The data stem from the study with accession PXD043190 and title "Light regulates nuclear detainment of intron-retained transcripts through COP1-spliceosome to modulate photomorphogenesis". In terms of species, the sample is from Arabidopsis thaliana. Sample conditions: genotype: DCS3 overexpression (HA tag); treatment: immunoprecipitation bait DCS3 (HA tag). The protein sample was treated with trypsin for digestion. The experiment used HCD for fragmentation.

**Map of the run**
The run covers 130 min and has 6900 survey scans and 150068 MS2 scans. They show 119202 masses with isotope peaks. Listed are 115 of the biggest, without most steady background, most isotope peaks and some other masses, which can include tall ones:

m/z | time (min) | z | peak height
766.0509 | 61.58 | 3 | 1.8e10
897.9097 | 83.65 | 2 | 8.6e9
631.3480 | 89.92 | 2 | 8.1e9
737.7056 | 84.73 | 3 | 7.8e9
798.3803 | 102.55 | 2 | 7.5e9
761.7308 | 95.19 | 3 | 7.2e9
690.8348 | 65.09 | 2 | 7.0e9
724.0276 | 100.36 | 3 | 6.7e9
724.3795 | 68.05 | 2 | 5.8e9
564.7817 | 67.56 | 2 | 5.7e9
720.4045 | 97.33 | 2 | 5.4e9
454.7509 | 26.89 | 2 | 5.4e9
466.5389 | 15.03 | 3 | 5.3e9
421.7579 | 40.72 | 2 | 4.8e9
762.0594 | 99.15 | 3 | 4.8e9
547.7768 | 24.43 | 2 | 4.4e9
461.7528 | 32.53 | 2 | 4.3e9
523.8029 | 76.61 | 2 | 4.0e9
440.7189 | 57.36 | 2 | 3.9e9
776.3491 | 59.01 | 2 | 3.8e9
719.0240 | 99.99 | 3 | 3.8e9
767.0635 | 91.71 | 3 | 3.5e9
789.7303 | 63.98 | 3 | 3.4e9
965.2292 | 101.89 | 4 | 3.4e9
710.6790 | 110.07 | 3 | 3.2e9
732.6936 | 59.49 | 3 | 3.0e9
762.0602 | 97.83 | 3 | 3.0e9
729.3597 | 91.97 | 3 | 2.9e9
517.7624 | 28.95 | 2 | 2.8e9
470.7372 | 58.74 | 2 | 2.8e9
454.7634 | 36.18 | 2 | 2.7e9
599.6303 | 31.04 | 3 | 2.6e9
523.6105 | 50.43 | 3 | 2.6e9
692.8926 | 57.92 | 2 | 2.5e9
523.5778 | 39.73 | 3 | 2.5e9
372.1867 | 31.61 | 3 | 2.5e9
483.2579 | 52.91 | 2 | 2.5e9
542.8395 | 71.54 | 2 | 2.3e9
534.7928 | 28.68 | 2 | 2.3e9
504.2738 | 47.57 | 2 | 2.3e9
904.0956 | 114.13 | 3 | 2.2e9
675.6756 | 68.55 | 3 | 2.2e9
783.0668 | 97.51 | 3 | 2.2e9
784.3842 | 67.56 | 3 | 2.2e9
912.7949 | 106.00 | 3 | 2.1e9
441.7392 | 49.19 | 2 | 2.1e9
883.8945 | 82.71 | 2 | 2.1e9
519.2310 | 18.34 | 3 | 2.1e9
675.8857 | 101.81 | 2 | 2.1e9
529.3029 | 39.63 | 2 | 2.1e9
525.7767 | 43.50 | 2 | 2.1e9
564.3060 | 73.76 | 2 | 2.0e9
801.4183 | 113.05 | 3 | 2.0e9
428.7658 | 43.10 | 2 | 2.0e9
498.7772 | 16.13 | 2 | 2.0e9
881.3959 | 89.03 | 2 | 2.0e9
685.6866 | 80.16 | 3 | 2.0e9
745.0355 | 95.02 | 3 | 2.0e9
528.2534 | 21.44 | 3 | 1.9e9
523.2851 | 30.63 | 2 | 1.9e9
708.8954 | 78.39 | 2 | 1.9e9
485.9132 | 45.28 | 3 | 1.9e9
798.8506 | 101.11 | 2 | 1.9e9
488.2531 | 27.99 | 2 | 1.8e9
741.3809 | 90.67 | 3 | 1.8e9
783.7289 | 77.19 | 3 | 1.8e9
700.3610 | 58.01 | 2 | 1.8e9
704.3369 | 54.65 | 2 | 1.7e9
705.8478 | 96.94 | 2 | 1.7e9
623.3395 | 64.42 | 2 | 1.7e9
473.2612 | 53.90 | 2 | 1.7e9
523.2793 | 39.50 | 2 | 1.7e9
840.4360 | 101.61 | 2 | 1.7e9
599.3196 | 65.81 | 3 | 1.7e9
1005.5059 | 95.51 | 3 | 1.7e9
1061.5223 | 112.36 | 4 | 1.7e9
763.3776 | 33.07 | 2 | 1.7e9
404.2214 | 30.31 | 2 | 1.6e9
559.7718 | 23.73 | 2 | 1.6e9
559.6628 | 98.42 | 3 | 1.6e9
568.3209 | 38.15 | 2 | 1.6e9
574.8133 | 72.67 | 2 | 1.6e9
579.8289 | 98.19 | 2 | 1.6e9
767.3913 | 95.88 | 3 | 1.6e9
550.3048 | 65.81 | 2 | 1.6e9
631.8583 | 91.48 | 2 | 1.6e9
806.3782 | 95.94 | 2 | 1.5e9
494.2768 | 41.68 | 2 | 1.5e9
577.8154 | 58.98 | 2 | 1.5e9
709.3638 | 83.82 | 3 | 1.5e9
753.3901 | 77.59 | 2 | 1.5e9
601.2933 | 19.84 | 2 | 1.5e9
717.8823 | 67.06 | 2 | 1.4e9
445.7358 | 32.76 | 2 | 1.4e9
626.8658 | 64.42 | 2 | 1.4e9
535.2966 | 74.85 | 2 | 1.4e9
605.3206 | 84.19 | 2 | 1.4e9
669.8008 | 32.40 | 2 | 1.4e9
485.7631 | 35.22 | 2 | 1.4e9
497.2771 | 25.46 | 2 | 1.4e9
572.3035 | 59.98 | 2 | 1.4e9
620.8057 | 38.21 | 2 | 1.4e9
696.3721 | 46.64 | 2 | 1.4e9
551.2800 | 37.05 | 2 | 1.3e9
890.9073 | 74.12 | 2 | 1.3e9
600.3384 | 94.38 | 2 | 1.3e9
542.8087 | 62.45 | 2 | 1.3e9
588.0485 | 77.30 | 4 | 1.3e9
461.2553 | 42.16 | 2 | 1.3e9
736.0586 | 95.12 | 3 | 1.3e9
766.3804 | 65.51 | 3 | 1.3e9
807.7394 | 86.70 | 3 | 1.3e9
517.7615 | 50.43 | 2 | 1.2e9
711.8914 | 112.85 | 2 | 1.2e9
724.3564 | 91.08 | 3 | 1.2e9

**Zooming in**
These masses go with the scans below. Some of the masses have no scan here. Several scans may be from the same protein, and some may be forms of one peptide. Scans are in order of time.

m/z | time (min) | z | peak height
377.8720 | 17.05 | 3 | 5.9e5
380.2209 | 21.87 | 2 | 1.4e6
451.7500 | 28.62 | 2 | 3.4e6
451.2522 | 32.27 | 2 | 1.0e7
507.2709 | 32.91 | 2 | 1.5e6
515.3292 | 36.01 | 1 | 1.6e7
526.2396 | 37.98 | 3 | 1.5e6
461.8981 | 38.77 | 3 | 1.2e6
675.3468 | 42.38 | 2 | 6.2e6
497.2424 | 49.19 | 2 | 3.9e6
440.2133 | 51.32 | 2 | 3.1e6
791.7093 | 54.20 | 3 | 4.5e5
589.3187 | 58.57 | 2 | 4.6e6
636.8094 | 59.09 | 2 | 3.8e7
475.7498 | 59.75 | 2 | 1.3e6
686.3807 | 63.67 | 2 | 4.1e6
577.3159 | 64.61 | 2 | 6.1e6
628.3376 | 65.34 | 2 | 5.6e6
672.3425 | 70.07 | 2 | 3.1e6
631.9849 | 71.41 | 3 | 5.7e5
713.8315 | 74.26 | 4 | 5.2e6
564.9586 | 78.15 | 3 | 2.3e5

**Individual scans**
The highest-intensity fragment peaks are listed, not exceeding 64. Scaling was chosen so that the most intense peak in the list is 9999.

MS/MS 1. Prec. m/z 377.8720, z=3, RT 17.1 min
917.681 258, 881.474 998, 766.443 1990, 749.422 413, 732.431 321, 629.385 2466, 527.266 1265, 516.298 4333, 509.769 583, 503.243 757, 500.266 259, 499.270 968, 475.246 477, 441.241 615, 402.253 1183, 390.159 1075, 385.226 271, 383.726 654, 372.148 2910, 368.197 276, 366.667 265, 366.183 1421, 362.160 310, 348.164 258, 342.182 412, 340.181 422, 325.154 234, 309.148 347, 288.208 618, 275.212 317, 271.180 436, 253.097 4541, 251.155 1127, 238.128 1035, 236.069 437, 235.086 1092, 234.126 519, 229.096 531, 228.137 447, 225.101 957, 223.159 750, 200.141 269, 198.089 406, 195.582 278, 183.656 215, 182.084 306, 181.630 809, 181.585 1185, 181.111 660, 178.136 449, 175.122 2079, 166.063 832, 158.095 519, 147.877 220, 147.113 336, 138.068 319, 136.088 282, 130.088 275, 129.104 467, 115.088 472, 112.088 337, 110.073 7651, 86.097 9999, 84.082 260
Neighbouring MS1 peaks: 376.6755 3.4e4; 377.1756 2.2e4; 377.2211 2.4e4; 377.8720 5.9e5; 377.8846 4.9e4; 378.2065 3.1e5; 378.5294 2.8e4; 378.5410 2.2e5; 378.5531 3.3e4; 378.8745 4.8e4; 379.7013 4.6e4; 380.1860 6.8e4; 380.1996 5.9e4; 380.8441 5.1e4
Identified fragments: 175.122 y1 +R; 288.208 y2 +L; 402.253 y3 +N; 516.298 y4 +N; 629.385 y5 +I; 766.443 y6 +H; 383.726 y6^2; 881.474 y7 +D; 441.241 y7^2; 509.769 y8^2 +H; 340.181 y8^3; 251.155 b2 +IH; 366.183 b3 +D; 503.243 b4 +H; 158.095 y1-NH3; 271.180 y2-NH3; 385.226 y3-NH3; 499.270 y4-NH3; 749.422 y6-NH3; 223.159 a2; 475.246 a4; 225.101 internal-HD-CO; 228.137 internal-IN; 229.096 internal-NN; 253.097 internal-HD; 342.182 internal-INN; 390.159 internal-HDH; 86.097 L/I immonium; 110.073 H immonium; 112.088 R-NH3 immonium
Candidates, best first: {"IHDHINNLR": 0.99}
From: Zinc finger CCCH domain-containing protein 24 (At2g28450, Q8L7S3)

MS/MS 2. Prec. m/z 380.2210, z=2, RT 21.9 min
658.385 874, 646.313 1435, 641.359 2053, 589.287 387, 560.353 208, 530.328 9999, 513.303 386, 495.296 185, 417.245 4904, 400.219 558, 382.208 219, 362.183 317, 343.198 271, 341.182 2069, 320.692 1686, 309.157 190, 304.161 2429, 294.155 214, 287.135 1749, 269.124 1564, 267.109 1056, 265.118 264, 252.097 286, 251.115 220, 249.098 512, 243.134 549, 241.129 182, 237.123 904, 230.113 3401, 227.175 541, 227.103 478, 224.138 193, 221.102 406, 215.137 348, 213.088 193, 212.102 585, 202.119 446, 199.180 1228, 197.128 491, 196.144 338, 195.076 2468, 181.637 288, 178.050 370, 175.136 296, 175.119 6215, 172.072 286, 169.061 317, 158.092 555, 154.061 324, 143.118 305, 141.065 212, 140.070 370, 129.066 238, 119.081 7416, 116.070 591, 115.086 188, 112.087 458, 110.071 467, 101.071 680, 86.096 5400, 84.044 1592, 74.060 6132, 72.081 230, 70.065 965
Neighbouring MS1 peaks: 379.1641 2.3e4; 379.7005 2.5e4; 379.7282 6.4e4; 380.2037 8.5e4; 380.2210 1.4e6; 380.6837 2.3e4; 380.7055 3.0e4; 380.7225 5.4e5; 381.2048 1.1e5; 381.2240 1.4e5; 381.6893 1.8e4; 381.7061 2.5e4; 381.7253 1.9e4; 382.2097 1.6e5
Identified fragments: 175.119 y1 +R; 304.161 y2 +E; 417.245 y3 +L; 530.328 y4 +L; 658.385 y6 +GA; 230.113 b3 +TGA; 343.198 b4 +L; 158.092 y1-NH3; 287.135 y2-NH3; 400.219 y3-NH3; 513.303 y4-NH3; 641.359 y6-NH3; 320.692 y6-H2O^2; 141.065 b2-H2O; 212.102 b3-H2O; 74.060 a1; 202.119 a3; 101.071 internal-GA-CO; 129.066 internal-GA; 199.180 internal-LL-CO; 215.137 internal-LE-CO; 227.175 internal-LL; 243.134 internal-LE; 84.044 E-H2O immonium; 86.096 L/I immonium; 112.087 R-NH3 immonium
Candidates, best first: {"TGALLER": 0.99}
From: Protein SABRE (SAB, Q6IMT1) (or a close relative)

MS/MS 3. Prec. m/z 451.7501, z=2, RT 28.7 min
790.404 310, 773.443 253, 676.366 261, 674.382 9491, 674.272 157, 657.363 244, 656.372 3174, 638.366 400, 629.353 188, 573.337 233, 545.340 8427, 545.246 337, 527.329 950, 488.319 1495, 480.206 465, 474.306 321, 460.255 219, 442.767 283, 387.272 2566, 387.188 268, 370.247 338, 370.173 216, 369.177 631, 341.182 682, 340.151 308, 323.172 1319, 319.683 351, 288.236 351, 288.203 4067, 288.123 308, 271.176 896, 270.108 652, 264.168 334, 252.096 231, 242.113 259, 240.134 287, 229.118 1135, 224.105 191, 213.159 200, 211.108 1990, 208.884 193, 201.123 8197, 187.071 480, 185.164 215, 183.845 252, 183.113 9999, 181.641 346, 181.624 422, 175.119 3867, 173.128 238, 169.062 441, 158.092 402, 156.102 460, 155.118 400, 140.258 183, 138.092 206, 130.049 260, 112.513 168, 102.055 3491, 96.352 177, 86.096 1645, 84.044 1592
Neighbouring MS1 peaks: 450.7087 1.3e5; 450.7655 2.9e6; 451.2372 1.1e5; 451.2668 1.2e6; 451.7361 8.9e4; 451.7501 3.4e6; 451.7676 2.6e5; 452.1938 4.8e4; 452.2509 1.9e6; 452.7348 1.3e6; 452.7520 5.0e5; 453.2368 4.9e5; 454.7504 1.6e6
Identified fragments: 175.119 y1 +R; 288.203 y2 +L; 387.272 y3 +V; 488.319 y4 +T; 545.340 y5 +G; 674.382 y6 +E; 229.118 b2 +EV; 158.092 y1-NH3; 271.176 y2-NH3; 370.247 y3-NH3; 527.329 y5-H2O; 264.168 y5-H2O^2; 656.372 y6-H2O; 657.363 y6-NH3; 211.108 b2-H2O; 340.151 b3-H2O; 102.055 a1; 201.123 a2; 169.062 internal-EG-H2O; 185.164 internal-VL-CO; 187.071 internal-EG; 213.159 internal-VL; 387.188 internal-VEGT; 84.044 E-H2O immonium; 86.096 L/I immonium
Candidates, best first: {"EVEGTVLR": 0.99}
From: Translation initiation factor eIF2B subunit epsilon (At2g34970, O64760)

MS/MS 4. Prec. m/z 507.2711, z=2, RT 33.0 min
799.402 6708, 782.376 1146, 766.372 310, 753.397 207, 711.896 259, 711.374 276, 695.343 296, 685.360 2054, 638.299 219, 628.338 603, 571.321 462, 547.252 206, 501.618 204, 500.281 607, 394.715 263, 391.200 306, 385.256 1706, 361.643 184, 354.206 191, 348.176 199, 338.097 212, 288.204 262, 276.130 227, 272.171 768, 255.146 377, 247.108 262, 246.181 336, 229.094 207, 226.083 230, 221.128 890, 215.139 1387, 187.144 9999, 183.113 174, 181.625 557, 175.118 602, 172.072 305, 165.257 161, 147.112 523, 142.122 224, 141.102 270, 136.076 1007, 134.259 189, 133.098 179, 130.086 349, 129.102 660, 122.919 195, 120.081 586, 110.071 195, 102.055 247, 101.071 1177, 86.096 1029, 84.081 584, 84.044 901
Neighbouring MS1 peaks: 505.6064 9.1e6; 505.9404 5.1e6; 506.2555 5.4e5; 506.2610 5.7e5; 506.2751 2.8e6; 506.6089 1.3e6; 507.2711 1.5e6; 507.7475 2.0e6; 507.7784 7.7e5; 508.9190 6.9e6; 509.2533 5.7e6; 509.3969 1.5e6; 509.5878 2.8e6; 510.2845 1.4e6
Identified fragments: 175.118 y1 +R; 272.171 y2 +P; 385.256 y3 +L; 500.281 y4 +D; 571.321 y5 +A; 628.338 y6 +G; 685.360 y7 +G; 799.402 y8 +N; 215.139 b2 +TI; 255.146 y2-NH3; 782.376 y8-NH3; 391.200 y8-H2O^2; 187.144 a2; 172.072 internal-NG; 229.094 internal-NGG; 86.096 L/I immonium
Candidates, best first: {"TINGGADLPR": 0.99}
From: ARF guanine-nucleotide exchange factor GNL1 (GNL1, Q9FLY5)

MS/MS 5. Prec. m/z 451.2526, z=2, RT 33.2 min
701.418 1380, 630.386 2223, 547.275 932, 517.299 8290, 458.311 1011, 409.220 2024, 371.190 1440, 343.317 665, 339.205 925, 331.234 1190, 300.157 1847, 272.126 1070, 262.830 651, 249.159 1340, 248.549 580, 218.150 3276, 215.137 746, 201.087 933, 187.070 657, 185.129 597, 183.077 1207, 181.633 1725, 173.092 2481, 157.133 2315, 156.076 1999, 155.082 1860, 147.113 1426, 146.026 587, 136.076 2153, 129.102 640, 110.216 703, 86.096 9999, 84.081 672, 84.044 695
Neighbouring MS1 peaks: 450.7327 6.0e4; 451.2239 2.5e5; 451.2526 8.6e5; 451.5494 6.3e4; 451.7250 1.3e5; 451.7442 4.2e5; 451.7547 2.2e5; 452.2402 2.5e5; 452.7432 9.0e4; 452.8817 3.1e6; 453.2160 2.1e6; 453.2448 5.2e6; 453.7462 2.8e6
Identified fragments: 147.113 y1 +K; 218.150 y2 +A; 331.234 y3 +I; 517.299 y5 +GE; 630.386 y6 +I; 701.418 y7 +A; 201.087 b2 +EA; 272.126 b3 +A; 129.102 y1-H2O; 183.077 b2-H2O; 173.092 a2; 157.133 internal-AI-CO; 185.129 internal-AI; 187.070 internal-GE; 300.157 internal-IGE; 371.190 internal-AIGE; 84.044 E-H2O immonium; 84.081 K-NH3 immonium; 86.096 L/I immonium
Candidates, best first: {"EAAIGEIAK": 0.98}
From: hypothetical protein (AT9943_LOCUS17691, A0A7G2FAG3)

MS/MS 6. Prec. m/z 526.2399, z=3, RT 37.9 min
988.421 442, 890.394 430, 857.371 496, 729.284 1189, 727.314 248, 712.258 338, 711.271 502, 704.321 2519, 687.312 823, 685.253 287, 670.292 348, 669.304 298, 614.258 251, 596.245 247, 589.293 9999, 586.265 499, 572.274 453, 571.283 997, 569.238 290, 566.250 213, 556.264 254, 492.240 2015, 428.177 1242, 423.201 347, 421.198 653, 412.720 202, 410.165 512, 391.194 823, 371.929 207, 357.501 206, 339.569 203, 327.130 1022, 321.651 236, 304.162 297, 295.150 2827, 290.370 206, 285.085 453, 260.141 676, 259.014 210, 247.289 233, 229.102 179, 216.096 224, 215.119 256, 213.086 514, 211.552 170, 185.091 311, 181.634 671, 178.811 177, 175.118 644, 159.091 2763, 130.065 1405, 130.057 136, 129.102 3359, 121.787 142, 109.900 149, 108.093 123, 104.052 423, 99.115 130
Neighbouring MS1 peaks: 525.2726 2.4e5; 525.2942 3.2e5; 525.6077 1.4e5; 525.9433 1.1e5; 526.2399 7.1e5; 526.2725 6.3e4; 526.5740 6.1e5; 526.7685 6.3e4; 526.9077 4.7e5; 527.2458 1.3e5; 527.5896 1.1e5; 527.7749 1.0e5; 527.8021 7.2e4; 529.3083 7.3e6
Identified fragments: 175.118 y1 +R; 304.162 y2 +E; 391.194 y3 +S; 492.240 y4 +T; 589.293 y5 +P; 295.150 y5^2; 704.321 y6 +D; 890.394 y7 +W; 260.141 b2 +MK; 586.265 b5 +PDN; 687.312 b6 +T; 988.421 b8 +WD; 571.283 y5-H2O; 572.274 y5-NH3; 569.238 b5-NH3; 669.304 b6-H2O; 670.292 b6-NH3; 185.091 internal-PD-CO; 213.086 internal-PD; 216.096 internal-NT; 327.130 internal-PDN; 428.177 internal-PDNT; 614.258 internal-PDNTW; 729.284 internal-PDNTWD; 104.052 M immonium; 159.091 W immonium
Candidates, best first: {"MKPDNTWDPTSER": 0.98}
From: Zinc finger CCCH domain-containing protein 24 (At2g28450, Q8L7S3)

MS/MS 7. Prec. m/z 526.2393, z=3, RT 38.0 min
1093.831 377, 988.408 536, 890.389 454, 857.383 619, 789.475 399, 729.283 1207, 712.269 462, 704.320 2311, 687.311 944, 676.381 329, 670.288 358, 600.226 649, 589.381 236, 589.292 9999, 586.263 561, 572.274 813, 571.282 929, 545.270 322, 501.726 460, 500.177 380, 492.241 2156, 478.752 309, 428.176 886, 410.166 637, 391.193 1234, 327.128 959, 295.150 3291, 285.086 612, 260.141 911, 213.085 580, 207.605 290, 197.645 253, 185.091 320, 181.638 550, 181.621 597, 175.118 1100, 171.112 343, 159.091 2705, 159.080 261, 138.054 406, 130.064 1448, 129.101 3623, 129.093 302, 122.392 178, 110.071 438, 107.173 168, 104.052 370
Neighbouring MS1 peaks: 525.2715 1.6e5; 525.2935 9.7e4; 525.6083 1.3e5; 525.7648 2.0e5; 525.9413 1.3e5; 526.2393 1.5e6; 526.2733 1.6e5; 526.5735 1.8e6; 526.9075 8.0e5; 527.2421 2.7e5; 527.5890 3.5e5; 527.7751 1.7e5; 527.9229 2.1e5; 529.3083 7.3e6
The same precursor as scan 6 and at about the same time. The peaks in common include scan 6's b8, y1, y3, y4, y5, y5^2, y6 and y7.
Identified fragments: 175.118 y1 +R; 391.193 y3 +SE; 492.241 y4 +T; 589.292 y5 +P; 295.150 y5^2; 704.320 y6 +D; 890.389 y7 +W; 260.141 b2 +MK; 586.263 b5 +PDN; 687.311 b6 +T; 988.408 b8 +WD; 571.282 y5-H2O; 670.288 b6-NH3; 185.091 internal-PD-CO; 213.085 internal-PD; 327.128 internal-PDN; 428.176 internal-PDNT; 729.283 internal-PDNTWD; 104.052 M immonium; 159.091 W immonium
Candidates, best first: {"MKPDNTWDPTSER": 0.98}
From: Zinc finger CCCH domain-containing protein 24 (At2g28450, Q8L7S3)

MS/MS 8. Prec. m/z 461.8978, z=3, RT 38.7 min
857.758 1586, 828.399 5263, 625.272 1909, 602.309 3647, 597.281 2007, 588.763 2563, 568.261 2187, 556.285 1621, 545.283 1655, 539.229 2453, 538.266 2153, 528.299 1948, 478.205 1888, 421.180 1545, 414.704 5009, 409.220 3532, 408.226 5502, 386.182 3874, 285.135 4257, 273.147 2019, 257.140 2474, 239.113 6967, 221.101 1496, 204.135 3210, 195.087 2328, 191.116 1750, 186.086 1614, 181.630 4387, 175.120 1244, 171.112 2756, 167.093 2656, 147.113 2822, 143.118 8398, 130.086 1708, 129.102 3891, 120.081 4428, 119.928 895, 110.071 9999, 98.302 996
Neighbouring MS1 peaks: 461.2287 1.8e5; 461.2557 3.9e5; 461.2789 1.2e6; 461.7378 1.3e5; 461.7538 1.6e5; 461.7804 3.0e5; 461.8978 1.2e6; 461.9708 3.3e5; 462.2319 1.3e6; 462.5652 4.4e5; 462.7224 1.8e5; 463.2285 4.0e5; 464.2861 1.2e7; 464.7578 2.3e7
Identified fragments: 147.113 y1 +K; 204.135 y2 +G; 408.226 y4 +GF; 545.283 y5 +H; 273.147 y5^2; 602.309 y6 +G; 828.399 y8 +PE; 414.704 y8^2; 171.112 b2 +GL; 409.220 b4 +TH; 556.285 b5 +F; 129.102 y1-H2O; 130.086 y1-NH3; 143.118 a2; 167.093 internal-GH-CO; 195.087 internal-GH; 221.101 internal-TH-H2O; 239.113 internal-TH; 257.140 internal-HF-CO; 285.135 internal-HF; 386.182 internal-THF; 421.180 internal-PEGH; 478.205 internal-PEGHG; 625.272 internal-PEGHGF; 110.071 H immonium; 120.081 F immonium
Candidates, best first: {"GLTHFPEGHGFGK": 0.99}
From: Monooxygenase 2 (MO2, O81816)

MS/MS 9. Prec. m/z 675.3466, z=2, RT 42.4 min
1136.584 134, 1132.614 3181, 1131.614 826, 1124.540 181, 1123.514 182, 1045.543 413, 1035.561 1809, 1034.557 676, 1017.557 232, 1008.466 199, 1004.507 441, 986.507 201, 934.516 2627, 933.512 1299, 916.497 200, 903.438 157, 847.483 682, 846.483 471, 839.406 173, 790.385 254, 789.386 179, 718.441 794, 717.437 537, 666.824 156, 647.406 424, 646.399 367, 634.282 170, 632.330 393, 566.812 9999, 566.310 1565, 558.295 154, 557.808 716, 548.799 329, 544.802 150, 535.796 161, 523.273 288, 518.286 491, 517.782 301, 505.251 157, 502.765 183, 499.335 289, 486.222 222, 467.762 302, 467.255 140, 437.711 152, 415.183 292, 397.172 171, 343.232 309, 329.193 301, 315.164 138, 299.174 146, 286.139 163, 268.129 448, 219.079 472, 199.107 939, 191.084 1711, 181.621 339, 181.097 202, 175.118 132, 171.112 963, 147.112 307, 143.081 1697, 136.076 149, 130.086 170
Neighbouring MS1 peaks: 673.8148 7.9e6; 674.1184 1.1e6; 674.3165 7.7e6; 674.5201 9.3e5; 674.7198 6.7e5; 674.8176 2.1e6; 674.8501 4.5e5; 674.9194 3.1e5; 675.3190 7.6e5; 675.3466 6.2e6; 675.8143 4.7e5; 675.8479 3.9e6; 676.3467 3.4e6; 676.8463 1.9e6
Identified fragments: 147.112 y1 +K; 343.232 y3 +PV; 499.335 y4 +R; 646.399 y5 +F; 717.437 y6 +A; 846.483 y7 +E; 933.512 y8 +S; 467.255 y8^2; 1034.557 y9 +T; 517.782 y9^2; 1131.614 y10 +P; 566.310 y10^2; 219.079 b2 +SM; 130.086 y1-NH3; 191.084 a2; 666.824 precursor-NH3^2; 268.129 internal-PTS-H2O; 286.139 internal-PTS; 415.183 internal-PTSE
Candidates, best first: {"SMPTSEAFRPVK": 0.99}
From: Zinc finger CCCH domain-containing protein 24 (At2g28450, Q8L7S3)

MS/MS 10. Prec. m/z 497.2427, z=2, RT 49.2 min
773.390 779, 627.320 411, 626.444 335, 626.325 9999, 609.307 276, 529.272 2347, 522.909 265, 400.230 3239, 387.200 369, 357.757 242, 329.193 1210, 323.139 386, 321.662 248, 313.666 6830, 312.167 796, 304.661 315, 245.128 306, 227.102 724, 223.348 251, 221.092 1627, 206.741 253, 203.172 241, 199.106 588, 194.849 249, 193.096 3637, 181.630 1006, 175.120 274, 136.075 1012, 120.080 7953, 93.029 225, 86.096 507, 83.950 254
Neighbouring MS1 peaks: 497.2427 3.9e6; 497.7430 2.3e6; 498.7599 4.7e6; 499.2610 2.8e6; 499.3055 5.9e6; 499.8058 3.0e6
Identified fragments: 175.120 y1 +R; 329.193 y3 +PG; 400.230 y4 +A; 529.272 y5 +E; 626.325 y6 +P; 313.666 y6^2; 773.390 y7 +F; 387.200 y7^2; 221.092 b2 +GY; 312.167 y3-NH3; 304.661 y6-H2O^2; 193.096 a2; 199.106 internal-PE-CO; 227.102 internal-PE; 245.128 internal-FP; 120.080 F immonium; 136.075 Y immonium
Candidates, best first: {"GYFPEAPGR": 0.99}
From: Arabinogalactan O-methyltransferase 2 (AGM2, Q9FYG0)

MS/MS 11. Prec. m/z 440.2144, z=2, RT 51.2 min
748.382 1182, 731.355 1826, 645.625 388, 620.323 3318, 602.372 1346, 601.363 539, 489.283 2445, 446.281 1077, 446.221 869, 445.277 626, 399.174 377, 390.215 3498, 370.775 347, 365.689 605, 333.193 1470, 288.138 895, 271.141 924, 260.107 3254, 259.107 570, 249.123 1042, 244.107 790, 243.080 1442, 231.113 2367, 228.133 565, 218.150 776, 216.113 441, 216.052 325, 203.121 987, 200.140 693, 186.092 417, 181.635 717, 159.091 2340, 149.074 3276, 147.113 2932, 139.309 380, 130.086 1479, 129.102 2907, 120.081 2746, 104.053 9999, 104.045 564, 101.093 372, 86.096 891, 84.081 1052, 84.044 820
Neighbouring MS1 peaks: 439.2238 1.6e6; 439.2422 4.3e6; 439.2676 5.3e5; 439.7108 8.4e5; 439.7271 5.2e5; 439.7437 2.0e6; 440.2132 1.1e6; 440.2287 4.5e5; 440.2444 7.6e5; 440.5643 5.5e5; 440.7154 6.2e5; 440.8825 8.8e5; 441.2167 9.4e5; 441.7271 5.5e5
Identified fragments: 147.113 y1 +K; 333.193 y2 +W; 390.215 y3 +G; 489.283 y4 +V; 620.323 y5 +M; 748.382 y6 +Q; 260.107 b2 +MQ; 129.102 y1-H2O; 130.086 y1-NH3; 731.355 y6-NH3; 243.080 b2-NH3; 216.113 internal-GW-CO; 244.107 internal-GW; 288.138 internal-MVG; 84.044 Q-NH3 immonium; 84.081 K-NH3 immonium; 104.053 M immonium; 159.091 W immonium
Candidates, best first: {"MQMVGWK": 0.99}
From: Mitochondrial adenine nucleotide transporter ADNT1 (ADNT1, O04619)

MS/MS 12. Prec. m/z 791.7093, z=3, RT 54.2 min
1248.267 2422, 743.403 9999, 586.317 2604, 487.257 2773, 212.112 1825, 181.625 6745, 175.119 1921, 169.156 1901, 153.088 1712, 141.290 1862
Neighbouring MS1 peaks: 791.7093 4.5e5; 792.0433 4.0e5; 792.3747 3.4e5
Identified fragments: 175.119 y1 +R; 743.403 y7; 487.257 b5; 586.317 b6 +V
Candidates, best first: {"VVSSNVPDENSSANETPTLGEAR": 0.60}
From: Serine/threonine-protein kinase RUNKEL (RUK, F4JY37), if the peptide is right

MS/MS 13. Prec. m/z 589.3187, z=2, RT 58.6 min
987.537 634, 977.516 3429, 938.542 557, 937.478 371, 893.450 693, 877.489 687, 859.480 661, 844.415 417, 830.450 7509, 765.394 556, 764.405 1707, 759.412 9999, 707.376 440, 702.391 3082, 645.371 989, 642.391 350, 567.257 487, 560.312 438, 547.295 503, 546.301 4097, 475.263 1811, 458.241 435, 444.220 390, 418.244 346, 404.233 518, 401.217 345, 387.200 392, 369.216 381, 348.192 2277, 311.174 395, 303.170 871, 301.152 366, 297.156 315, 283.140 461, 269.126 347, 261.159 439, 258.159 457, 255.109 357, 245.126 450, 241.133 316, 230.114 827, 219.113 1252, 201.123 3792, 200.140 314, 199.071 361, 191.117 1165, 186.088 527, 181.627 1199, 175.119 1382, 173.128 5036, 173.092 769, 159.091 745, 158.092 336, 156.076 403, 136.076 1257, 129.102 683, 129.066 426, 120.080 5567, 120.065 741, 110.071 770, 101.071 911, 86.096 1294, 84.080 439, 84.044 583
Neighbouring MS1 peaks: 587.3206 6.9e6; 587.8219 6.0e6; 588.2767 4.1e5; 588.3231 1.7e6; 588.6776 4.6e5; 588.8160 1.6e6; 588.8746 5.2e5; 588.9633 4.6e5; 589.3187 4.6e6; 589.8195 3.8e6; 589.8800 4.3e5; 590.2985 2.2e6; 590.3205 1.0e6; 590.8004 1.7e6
Identified fragments: 175.119 y1 +R; 418.244 y4 +GVS; 475.263 y5 +G; 546.301 y6 +A; 645.371 y7 +V; 702.391 y8 +G; 759.412 y9 +G; 830.450 y10 +A; 977.516 y11 +F; 201.123 b2 +SL; 348.192 b3 +F; 158.092 y1-NH3; 245.126 y2-NH3; 401.217 b4-H2O; 458.241 b5-H2O; 173.128 a2; 101.071 internal-AG-CO; 129.066 internal-AG; 186.088 internal-AGG; 191.117 internal-FA-CO; 219.113 internal-FA; 261.159 internal-LF; 301.152 internal-GGVS; 86.096 L/I immonium; 120.080 F immonium
Candidates, best first: {"SLFAGGVAGGVSR": 0.99}
From: Mitochondrial adenine nucleotide transporter ADNT1 (ADNT1, O04619)

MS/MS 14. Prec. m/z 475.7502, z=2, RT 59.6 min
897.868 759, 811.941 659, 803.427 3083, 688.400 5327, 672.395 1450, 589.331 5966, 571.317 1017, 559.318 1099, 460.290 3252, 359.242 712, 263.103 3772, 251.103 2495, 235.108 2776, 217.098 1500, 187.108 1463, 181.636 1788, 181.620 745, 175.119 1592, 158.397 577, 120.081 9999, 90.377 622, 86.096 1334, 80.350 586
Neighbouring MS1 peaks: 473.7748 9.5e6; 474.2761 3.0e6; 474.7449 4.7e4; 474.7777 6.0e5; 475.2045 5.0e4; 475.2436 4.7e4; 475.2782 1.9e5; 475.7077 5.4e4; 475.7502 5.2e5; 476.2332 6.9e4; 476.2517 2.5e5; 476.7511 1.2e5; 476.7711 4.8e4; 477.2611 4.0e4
Identified fragments: 175.119 y1 +R; 359.242 y3 +AI; 460.290 y4 +T; 589.331 y5 +E; 688.400 y6 +V; 803.427 y7 +D; 263.103 b2 +FD; 571.317 y5-H2O; 235.108 a2; 86.096 L/I immonium; 120.081 F immonium
Candidates, best first: {"FDVETAIR": 0.99}
From: Vacuolar protein-sorting-associated protein 11 homolog (VPS11, Q9SJ40)

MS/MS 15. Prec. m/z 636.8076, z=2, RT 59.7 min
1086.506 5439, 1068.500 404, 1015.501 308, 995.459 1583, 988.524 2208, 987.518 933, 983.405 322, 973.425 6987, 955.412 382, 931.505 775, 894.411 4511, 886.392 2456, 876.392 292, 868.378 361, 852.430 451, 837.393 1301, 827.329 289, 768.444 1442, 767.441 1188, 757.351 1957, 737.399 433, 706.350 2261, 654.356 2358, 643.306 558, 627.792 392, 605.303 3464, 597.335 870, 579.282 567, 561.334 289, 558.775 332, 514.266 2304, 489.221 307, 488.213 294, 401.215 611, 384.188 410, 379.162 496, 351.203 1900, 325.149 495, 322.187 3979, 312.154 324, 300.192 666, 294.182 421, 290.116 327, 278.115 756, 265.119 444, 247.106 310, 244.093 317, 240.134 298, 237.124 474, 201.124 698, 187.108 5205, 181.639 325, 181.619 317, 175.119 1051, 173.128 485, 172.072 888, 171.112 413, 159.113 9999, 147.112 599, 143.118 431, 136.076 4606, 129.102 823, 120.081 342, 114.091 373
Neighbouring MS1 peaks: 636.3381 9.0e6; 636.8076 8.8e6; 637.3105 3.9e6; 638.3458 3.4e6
Identified fragments: 147.112 y1 +K; 294.182 y2 +F; 351.203 y3 +G; 514.266 y4 +Y; 643.306 y5 +E; 757.351 y6 +N; 886.392 y7 +E; 973.425 y8 +S; 1086.506 y9 +L; 187.108 b2 +SV; 300.192 b3 +L; 129.102 y1-H2O; 868.378 y7-H2O; 955.412 y8-H2O; 1068.500 y9-H2O; 159.113 a2; 173.128 internal-LS-CO; 201.124 internal-LS; 244.093 internal-EN; 120.081 F immonium; 136.076 Y immonium
Candidates, best first: {"SVLSENEYGFK": 0.99}
From: Low-density receptor-like protein (At3g02900, F4IYH7)

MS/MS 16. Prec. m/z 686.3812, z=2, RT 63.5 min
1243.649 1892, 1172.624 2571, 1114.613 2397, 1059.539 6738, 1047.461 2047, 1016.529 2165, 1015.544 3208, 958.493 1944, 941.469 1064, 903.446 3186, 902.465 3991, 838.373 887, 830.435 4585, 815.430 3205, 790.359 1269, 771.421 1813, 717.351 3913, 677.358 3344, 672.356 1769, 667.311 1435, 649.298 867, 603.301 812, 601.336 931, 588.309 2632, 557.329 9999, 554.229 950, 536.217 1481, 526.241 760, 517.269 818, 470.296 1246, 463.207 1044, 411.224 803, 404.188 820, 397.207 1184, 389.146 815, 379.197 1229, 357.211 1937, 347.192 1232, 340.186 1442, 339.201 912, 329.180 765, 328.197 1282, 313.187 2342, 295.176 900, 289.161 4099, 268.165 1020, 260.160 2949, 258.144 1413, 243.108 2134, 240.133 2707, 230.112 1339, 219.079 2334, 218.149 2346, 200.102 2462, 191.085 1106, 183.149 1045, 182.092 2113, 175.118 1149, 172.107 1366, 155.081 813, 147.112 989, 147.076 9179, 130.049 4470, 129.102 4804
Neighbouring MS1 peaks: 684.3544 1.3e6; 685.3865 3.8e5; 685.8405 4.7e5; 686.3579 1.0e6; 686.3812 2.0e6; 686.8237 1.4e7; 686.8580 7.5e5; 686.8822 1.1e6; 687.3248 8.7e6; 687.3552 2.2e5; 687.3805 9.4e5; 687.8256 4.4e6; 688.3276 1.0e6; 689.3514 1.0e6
Identified fragments: 147.112 y1 +K; 218.149 y2 +A; 347.192 y3 +E; 557.329 y5 +PL; 672.356 y6 +D; 771.421 y7 +V; 902.465 y8 +M; 1015.544 y9 +I; 1114.613 y10 +V; 1243.649 y11 +E; 258.144 b2 +KE; 357.211 b3 +V; 470.296 b4 +I; 601.336 b5 +M; 815.430 b7 +VD; 129.102 y1-H2O; 329.180 y3-H2O; 240.133 b2-H2O; 339.201 b3-H2O; 340.186 b3-NH3; 411.224 internal-PLEA
Candidates, best first: {"KEVIMVDPLEAK": 0.99}
From: hypothetical protein (AT9943_LOCUS16906, A0A7G2F1K9)

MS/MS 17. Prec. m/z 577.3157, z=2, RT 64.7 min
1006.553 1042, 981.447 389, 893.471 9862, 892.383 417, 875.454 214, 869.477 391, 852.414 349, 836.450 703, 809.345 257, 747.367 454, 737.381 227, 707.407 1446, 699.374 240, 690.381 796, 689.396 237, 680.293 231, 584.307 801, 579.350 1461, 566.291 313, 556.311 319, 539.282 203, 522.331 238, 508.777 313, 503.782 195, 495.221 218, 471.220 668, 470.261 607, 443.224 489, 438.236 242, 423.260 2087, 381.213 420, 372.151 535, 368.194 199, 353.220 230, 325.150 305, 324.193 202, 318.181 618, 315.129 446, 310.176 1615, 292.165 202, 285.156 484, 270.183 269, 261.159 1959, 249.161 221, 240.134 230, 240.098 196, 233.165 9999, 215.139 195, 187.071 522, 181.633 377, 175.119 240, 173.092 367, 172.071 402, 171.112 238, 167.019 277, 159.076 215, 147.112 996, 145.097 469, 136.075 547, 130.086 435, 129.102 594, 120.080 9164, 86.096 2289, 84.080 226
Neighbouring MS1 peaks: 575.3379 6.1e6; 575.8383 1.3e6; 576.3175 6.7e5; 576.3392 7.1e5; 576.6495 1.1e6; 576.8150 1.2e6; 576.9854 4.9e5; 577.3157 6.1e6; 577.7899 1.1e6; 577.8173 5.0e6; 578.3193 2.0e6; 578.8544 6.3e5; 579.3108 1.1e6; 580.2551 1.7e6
Identified fragments: 147.112 y1 +K; 310.176 y2 +Y; 423.260 y3 +L; 522.331 y4 +V; 579.350 y5 +G; 707.407 y6 +Q; 836.450 y7 +E; 893.471 y8 +G; 1006.553 y9 +L; 503.782 y9^2; 261.159 b2 +FL; 318.181 b3 +G; 129.102 y1-H2O; 130.086 y1-NH3; 292.165 y2-H2O; 690.381 y6-NH3; 875.454 y8-H2O; 438.236 y8-H2O^2; 233.165 a2; 159.076 internal-GE-CO; 171.112 internal-LG; 187.071 internal-GE; 270.183 internal-GVL; 285.156 internal-QGV; 315.129 internal-GEQ; 372.151 internal-GEQG; 84.080 K-NH3 immonium; 86.096 L/I immonium; 120.080 F immonium; 136.075 Y immonium
Candidates, best first: {"FLGEQGVLYK": 0.99}
From: Zinc finger CCCH domain-containing protein 24 (At2g28450, Q8L7S3)

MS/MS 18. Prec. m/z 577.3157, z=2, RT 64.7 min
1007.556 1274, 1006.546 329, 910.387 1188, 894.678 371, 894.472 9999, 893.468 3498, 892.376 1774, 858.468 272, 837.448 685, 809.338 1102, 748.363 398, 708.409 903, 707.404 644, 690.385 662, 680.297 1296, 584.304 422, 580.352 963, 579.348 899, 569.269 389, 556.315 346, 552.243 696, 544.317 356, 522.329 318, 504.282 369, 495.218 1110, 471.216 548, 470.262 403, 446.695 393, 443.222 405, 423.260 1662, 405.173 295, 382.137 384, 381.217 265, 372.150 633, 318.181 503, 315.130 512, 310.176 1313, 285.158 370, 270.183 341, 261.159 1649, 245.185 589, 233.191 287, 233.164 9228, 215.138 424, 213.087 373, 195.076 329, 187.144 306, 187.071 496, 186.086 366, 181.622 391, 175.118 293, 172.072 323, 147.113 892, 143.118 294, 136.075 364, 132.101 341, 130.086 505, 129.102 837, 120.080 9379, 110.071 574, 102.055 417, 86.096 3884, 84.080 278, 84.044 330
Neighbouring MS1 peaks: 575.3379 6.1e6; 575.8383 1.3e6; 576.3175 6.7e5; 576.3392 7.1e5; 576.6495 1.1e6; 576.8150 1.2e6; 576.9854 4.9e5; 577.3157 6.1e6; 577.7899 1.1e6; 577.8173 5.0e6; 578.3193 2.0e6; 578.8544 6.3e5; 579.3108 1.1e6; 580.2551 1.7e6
Same precursor as scan 17 and at about the same time. Shared peaks include scan 17's y1, y2, y3, y4, y5, y6, y8 and y9.
Identified fragments: 147.113 y1 +K; 310.176 y2 +Y; 423.260 y3 +L; 522.329 y4 +V; 579.348 y5 +G; 707.404 y6 +Q; 893.468 y8 +GE; 1006.546 y9 +L; 261.159 b2 +FL; 318.181 b3 +G; 129.102 y1-H2O; 130.086 y1-NH3; 690.385 y6-NH3; 233.164 a2; 186.086 internal-QG; 187.071 internal-GE; 270.183 internal-GVL; 315.130 internal-GEQ; 372.150 internal-GEQG; 84.044 E-H2O immonium; 84.080 K-NH3 immonium; 86.096 L/I immonium; 102.055 E immonium; 120.080 F immonium; 136.075 Y immonium
Candidates, best first: {"FLGEQGVLYK": 0.99}
From: Zinc finger CCCH domain-containing protein 24 (At2g28450, Q8L7S3)

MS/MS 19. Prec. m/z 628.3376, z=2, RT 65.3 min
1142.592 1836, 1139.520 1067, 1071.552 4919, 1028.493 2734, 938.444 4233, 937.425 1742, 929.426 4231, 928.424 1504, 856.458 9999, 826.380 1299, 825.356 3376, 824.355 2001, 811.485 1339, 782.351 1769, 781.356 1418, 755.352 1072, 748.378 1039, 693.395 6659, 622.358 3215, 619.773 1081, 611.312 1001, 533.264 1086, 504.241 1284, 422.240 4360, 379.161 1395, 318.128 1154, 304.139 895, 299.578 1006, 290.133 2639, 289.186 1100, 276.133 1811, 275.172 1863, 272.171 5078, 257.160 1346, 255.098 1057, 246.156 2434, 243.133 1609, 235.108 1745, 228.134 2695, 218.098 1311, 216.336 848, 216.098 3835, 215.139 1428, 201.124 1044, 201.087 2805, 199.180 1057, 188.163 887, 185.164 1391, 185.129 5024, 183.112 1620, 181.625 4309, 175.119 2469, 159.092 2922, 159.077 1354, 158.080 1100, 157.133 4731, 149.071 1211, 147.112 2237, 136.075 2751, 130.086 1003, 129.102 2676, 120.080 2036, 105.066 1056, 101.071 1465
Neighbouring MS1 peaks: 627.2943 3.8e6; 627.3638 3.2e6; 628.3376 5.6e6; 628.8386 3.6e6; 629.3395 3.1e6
Identified fragments: 147.112 y1 +K; 275.172 y2 +Q; 422.240 y3 +F; 622.358 y5 +SI; 693.395 y6 +A; 856.458 y7 +Y; 1071.552 y9 +SQ; 1142.592 y10 +A; 185.129 b2 +IA; 129.102 y1-H2O; 130.086 y1-NH3; 257.160 y2-H2O; 157.133 a2; 379.161 internal-SQY; 101.071 Q immonium; 120.080 F immonium; 136.075 Y immonium
Candidates, best first: {"IASQYASIFQK": 0.99}
From: Zinc finger CCCH domain-containing protein 24 (At2g28450, Q8L7S3)

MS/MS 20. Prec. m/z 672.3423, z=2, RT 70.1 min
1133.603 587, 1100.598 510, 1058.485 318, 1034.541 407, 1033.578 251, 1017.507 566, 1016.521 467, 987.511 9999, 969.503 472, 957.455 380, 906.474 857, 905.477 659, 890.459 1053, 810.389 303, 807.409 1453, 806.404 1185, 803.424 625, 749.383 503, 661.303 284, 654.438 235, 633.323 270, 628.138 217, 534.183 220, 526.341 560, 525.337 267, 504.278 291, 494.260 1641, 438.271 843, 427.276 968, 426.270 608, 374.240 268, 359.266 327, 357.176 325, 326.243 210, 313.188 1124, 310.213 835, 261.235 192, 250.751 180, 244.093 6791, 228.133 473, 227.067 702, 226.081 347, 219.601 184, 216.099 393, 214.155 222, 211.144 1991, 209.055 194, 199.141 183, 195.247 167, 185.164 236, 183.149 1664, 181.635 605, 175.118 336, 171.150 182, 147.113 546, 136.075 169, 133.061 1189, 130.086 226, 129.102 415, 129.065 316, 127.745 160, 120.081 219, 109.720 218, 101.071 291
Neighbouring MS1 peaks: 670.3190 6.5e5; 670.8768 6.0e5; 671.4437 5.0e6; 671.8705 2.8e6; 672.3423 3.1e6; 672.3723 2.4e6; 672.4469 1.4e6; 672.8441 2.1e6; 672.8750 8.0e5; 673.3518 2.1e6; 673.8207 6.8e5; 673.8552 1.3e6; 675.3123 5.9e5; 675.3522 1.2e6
Identified fragments: 175.118 y1 +R; 504.278 y4 +SLE; 633.323 y5 +E; 803.424 y7 +GI; 890.459 y8 +S; 987.511 y9 +P; 494.260 y9^2; 1100.598 y10 +I; 244.093 b2 +DQ; 357.176 b3 +I; 969.503 y9-H2O; 226.081 b2-H2O; 227.067 b2-NH3; 216.099 a2; 183.149 internal-IP-CO; 211.144 internal-IP; 101.071 Q immonium
Candidates, best first: {"DQIPSGIESLER": 0.99}
From: Ubiquitin-like domain-containing protein (Q9FH07)

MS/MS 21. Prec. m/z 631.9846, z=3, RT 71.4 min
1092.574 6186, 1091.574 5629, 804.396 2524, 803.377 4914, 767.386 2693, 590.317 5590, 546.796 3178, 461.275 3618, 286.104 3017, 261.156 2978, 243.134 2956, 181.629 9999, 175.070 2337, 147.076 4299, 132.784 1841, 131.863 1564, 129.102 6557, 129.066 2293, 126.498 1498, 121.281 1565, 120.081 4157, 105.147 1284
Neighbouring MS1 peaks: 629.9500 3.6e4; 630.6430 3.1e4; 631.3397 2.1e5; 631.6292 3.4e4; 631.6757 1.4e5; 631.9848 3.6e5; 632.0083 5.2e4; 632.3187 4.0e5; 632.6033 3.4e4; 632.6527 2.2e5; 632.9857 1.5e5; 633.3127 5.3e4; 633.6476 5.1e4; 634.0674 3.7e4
Identified fragments: 261.156 y2 +NK; 461.275 y4 +TV; 590.317 y5 +E; 1091.574 y10; 175.070 b2 +SS; 803.377 b7; 129.102 y1-H2O; 286.104 b3-H2O; 147.076 a2; 243.134 internal-LE; 120.081 F immonium; 1092.574 y10 iso1
Candidates, best first: {"SSEEEKLPSGFLETVNK": 0.90}
From: UDP-glycosyltransferase 74F2 (UGT74F2, O22822)

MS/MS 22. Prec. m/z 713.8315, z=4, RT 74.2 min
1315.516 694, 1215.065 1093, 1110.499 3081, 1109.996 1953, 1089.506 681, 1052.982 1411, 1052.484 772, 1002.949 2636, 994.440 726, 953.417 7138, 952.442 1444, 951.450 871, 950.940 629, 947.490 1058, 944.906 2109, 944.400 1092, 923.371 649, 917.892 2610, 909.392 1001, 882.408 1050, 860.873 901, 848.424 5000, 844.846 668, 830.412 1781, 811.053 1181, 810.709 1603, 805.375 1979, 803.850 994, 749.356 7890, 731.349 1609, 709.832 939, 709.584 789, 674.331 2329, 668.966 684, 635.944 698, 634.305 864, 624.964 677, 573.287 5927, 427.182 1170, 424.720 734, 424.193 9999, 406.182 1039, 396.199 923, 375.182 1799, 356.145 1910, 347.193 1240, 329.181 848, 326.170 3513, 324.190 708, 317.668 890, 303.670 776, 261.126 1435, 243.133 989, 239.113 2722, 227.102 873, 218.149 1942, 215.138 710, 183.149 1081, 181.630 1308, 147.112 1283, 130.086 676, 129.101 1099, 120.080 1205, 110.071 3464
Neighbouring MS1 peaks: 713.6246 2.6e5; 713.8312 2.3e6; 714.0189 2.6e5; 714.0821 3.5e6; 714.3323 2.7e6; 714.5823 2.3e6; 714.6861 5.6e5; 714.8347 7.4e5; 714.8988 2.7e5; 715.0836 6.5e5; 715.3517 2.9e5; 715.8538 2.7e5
Identified fragments: 147.112 y1 +K; 218.149 y2 +A; 347.193 y3 +E; 573.287 y5 +PE; 674.331 y6 +T; 805.375 y7 +M; 952.442 y8 +F; 1089.506 y9 +H; 803.850 y13^2; 860.873 y14^2 +N; 917.892 y15^2 +N; 953.417 y16^2 +A; 635.944 y16^3; 1002.949 y17^2 +V; 668.966 y17^3; 1052.484 y18^2 +V; 1109.996 y19^2 +D; 1215.065 y21^2 +PL; 239.113 b2 +HT; 424.193 b4 +GQ; 261.126 b5^2 +P; 317.668 b6^2 +L; 749.356 b7 +D; 375.182 b7^2; 848.424 b8 +V; 424.720 b8^2; 947.490 b9 +V; 882.408 b16^2; 950.940 b17^2 +H; 129.101 y1-H2O; 130.086 y1-NH3; 329.181 y3-H2O; 909.392 y15-NH3^2; 944.400 y16-H2O^2; 944.906 y16-NH3^2; 994.440 y17-NH3^2; 406.182 b4-H2O; 731.349 b7-H2O; 830.412 b8-H2O; 396.199 a4; 709.584 precursor-NH3^4; 227.102 internal-PE; 326.170 internal-PLD; 356.145 internal-PEE; 427.182 internal-PEEA; 110.071 H immonium; 120.080 F immonium; 709.832 precursor-NH3^4 iso1; 1052.982 y18^2 iso1; 1110.499 y19^2 iso1
Candidates, best first: {"HTGQPLDVVANNMDRDHFMTPEEAK": 0.99}
From: ATP-dependent Clp protease proteolytic subunit 2, mitochondrial (CLPP2, Q9FN42)

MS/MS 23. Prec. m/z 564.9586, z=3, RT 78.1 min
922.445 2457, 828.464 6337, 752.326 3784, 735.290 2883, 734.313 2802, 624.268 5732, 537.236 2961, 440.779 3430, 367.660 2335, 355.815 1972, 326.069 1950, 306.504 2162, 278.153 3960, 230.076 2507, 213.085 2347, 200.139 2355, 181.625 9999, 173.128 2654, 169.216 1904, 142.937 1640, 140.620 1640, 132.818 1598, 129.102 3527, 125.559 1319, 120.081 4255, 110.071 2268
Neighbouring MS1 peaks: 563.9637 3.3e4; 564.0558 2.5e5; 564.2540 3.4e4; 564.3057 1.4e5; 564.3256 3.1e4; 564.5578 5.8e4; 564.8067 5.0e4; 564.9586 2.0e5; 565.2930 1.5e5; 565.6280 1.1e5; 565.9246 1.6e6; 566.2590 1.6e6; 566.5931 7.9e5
Identified fragments: 278.153 y2 +MK; 537.236 y5 +GSD; 624.268 y6 +S; 752.326 y7 +Q; 200.139 b2 +AK; 828.464 b8; 129.102 y1-H2O; 734.313 y7-H2O; 367.660 y7-H2O^2; 213.085 internal-PD; 120.081 F immonium
Candidates, best first: {"AKVPDLFGIQSGSDMK": 0.90}
From: Protein HASTY 1 (HST1, Q0WP44)

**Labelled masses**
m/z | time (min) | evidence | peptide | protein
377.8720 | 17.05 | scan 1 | IHDHINNLR | At2g28450
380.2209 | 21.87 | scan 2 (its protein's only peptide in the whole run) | TGALLER | SAB (or a close relative) (rests on one peptide)
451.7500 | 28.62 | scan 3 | EVEGTVLR | Translation initiation factor eIF2B subunit epsilon (O64760)
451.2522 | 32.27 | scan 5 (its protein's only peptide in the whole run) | EAAIGEIAK | hypothetical protein (A0A7G2FAG3) (rests on one peptide)
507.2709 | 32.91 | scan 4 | TINGGADLPR | GNL1
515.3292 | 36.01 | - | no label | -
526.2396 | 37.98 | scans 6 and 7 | MKPDNTWDPTSER | At2g28450
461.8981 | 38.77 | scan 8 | GLTHFPEGHGFGK | MO2
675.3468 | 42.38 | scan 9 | SMPTSEAFRPVK | At2g28450
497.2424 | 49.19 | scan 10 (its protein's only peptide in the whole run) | GYFPEAPGR | AGM2 (rests on one peptide)
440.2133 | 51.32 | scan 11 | MQMVGWK | ADNT1
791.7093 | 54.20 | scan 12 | VVSSNVPDENSSANETPTLGEAR (uncertain) | RUK, if the peptide is right
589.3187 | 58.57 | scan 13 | SLFAGGVAGGVSR | ADNT1
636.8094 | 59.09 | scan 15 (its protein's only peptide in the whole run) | SVLSENEYGFK | Low-density receptor-like protein (F4IYH7) (rests on one peptide)
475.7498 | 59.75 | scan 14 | FDVETAIR | VPS11
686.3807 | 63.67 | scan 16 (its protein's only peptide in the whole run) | KEVIMVDPLEAK | hypothetical protein (A0A7G2F1K9) (rests on one peptide)
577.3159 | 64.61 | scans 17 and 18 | FLGEQGVLYK | At2g28450
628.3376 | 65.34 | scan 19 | IASQYASIFQK | At2g28450
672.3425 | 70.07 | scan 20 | DQIPSGIESLER | Ubiquitin-like domain-containing protein (Q9FH07)
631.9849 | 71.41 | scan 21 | SSEEEKLPSGFLETVNK | UGT74F2
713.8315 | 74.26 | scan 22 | HTGQPLDVVANNMDRDHFMTPEEAK | CLPP2
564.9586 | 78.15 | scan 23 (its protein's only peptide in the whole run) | AKVPDLFGIQSGSDMK | HST1 (rests on one peptide)

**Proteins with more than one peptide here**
- Scans 1, 6, 7, 9, 17, 18 and 19: 5 peptides of Zinc finger CCCH domain-containing protein 24 (At2g28450, Q8L7S3). These scans cover residues 111-123, 189-198, 375-385, 518-526 and 777-788 of its 809 residues.
- Scans 11 and 13: 2 peptides of Mitochondrial adenine nucleotide transporter ADNT1 (ADNT1, O04619). These scans cover residues 41-53 and 272-278 of its 352 residues.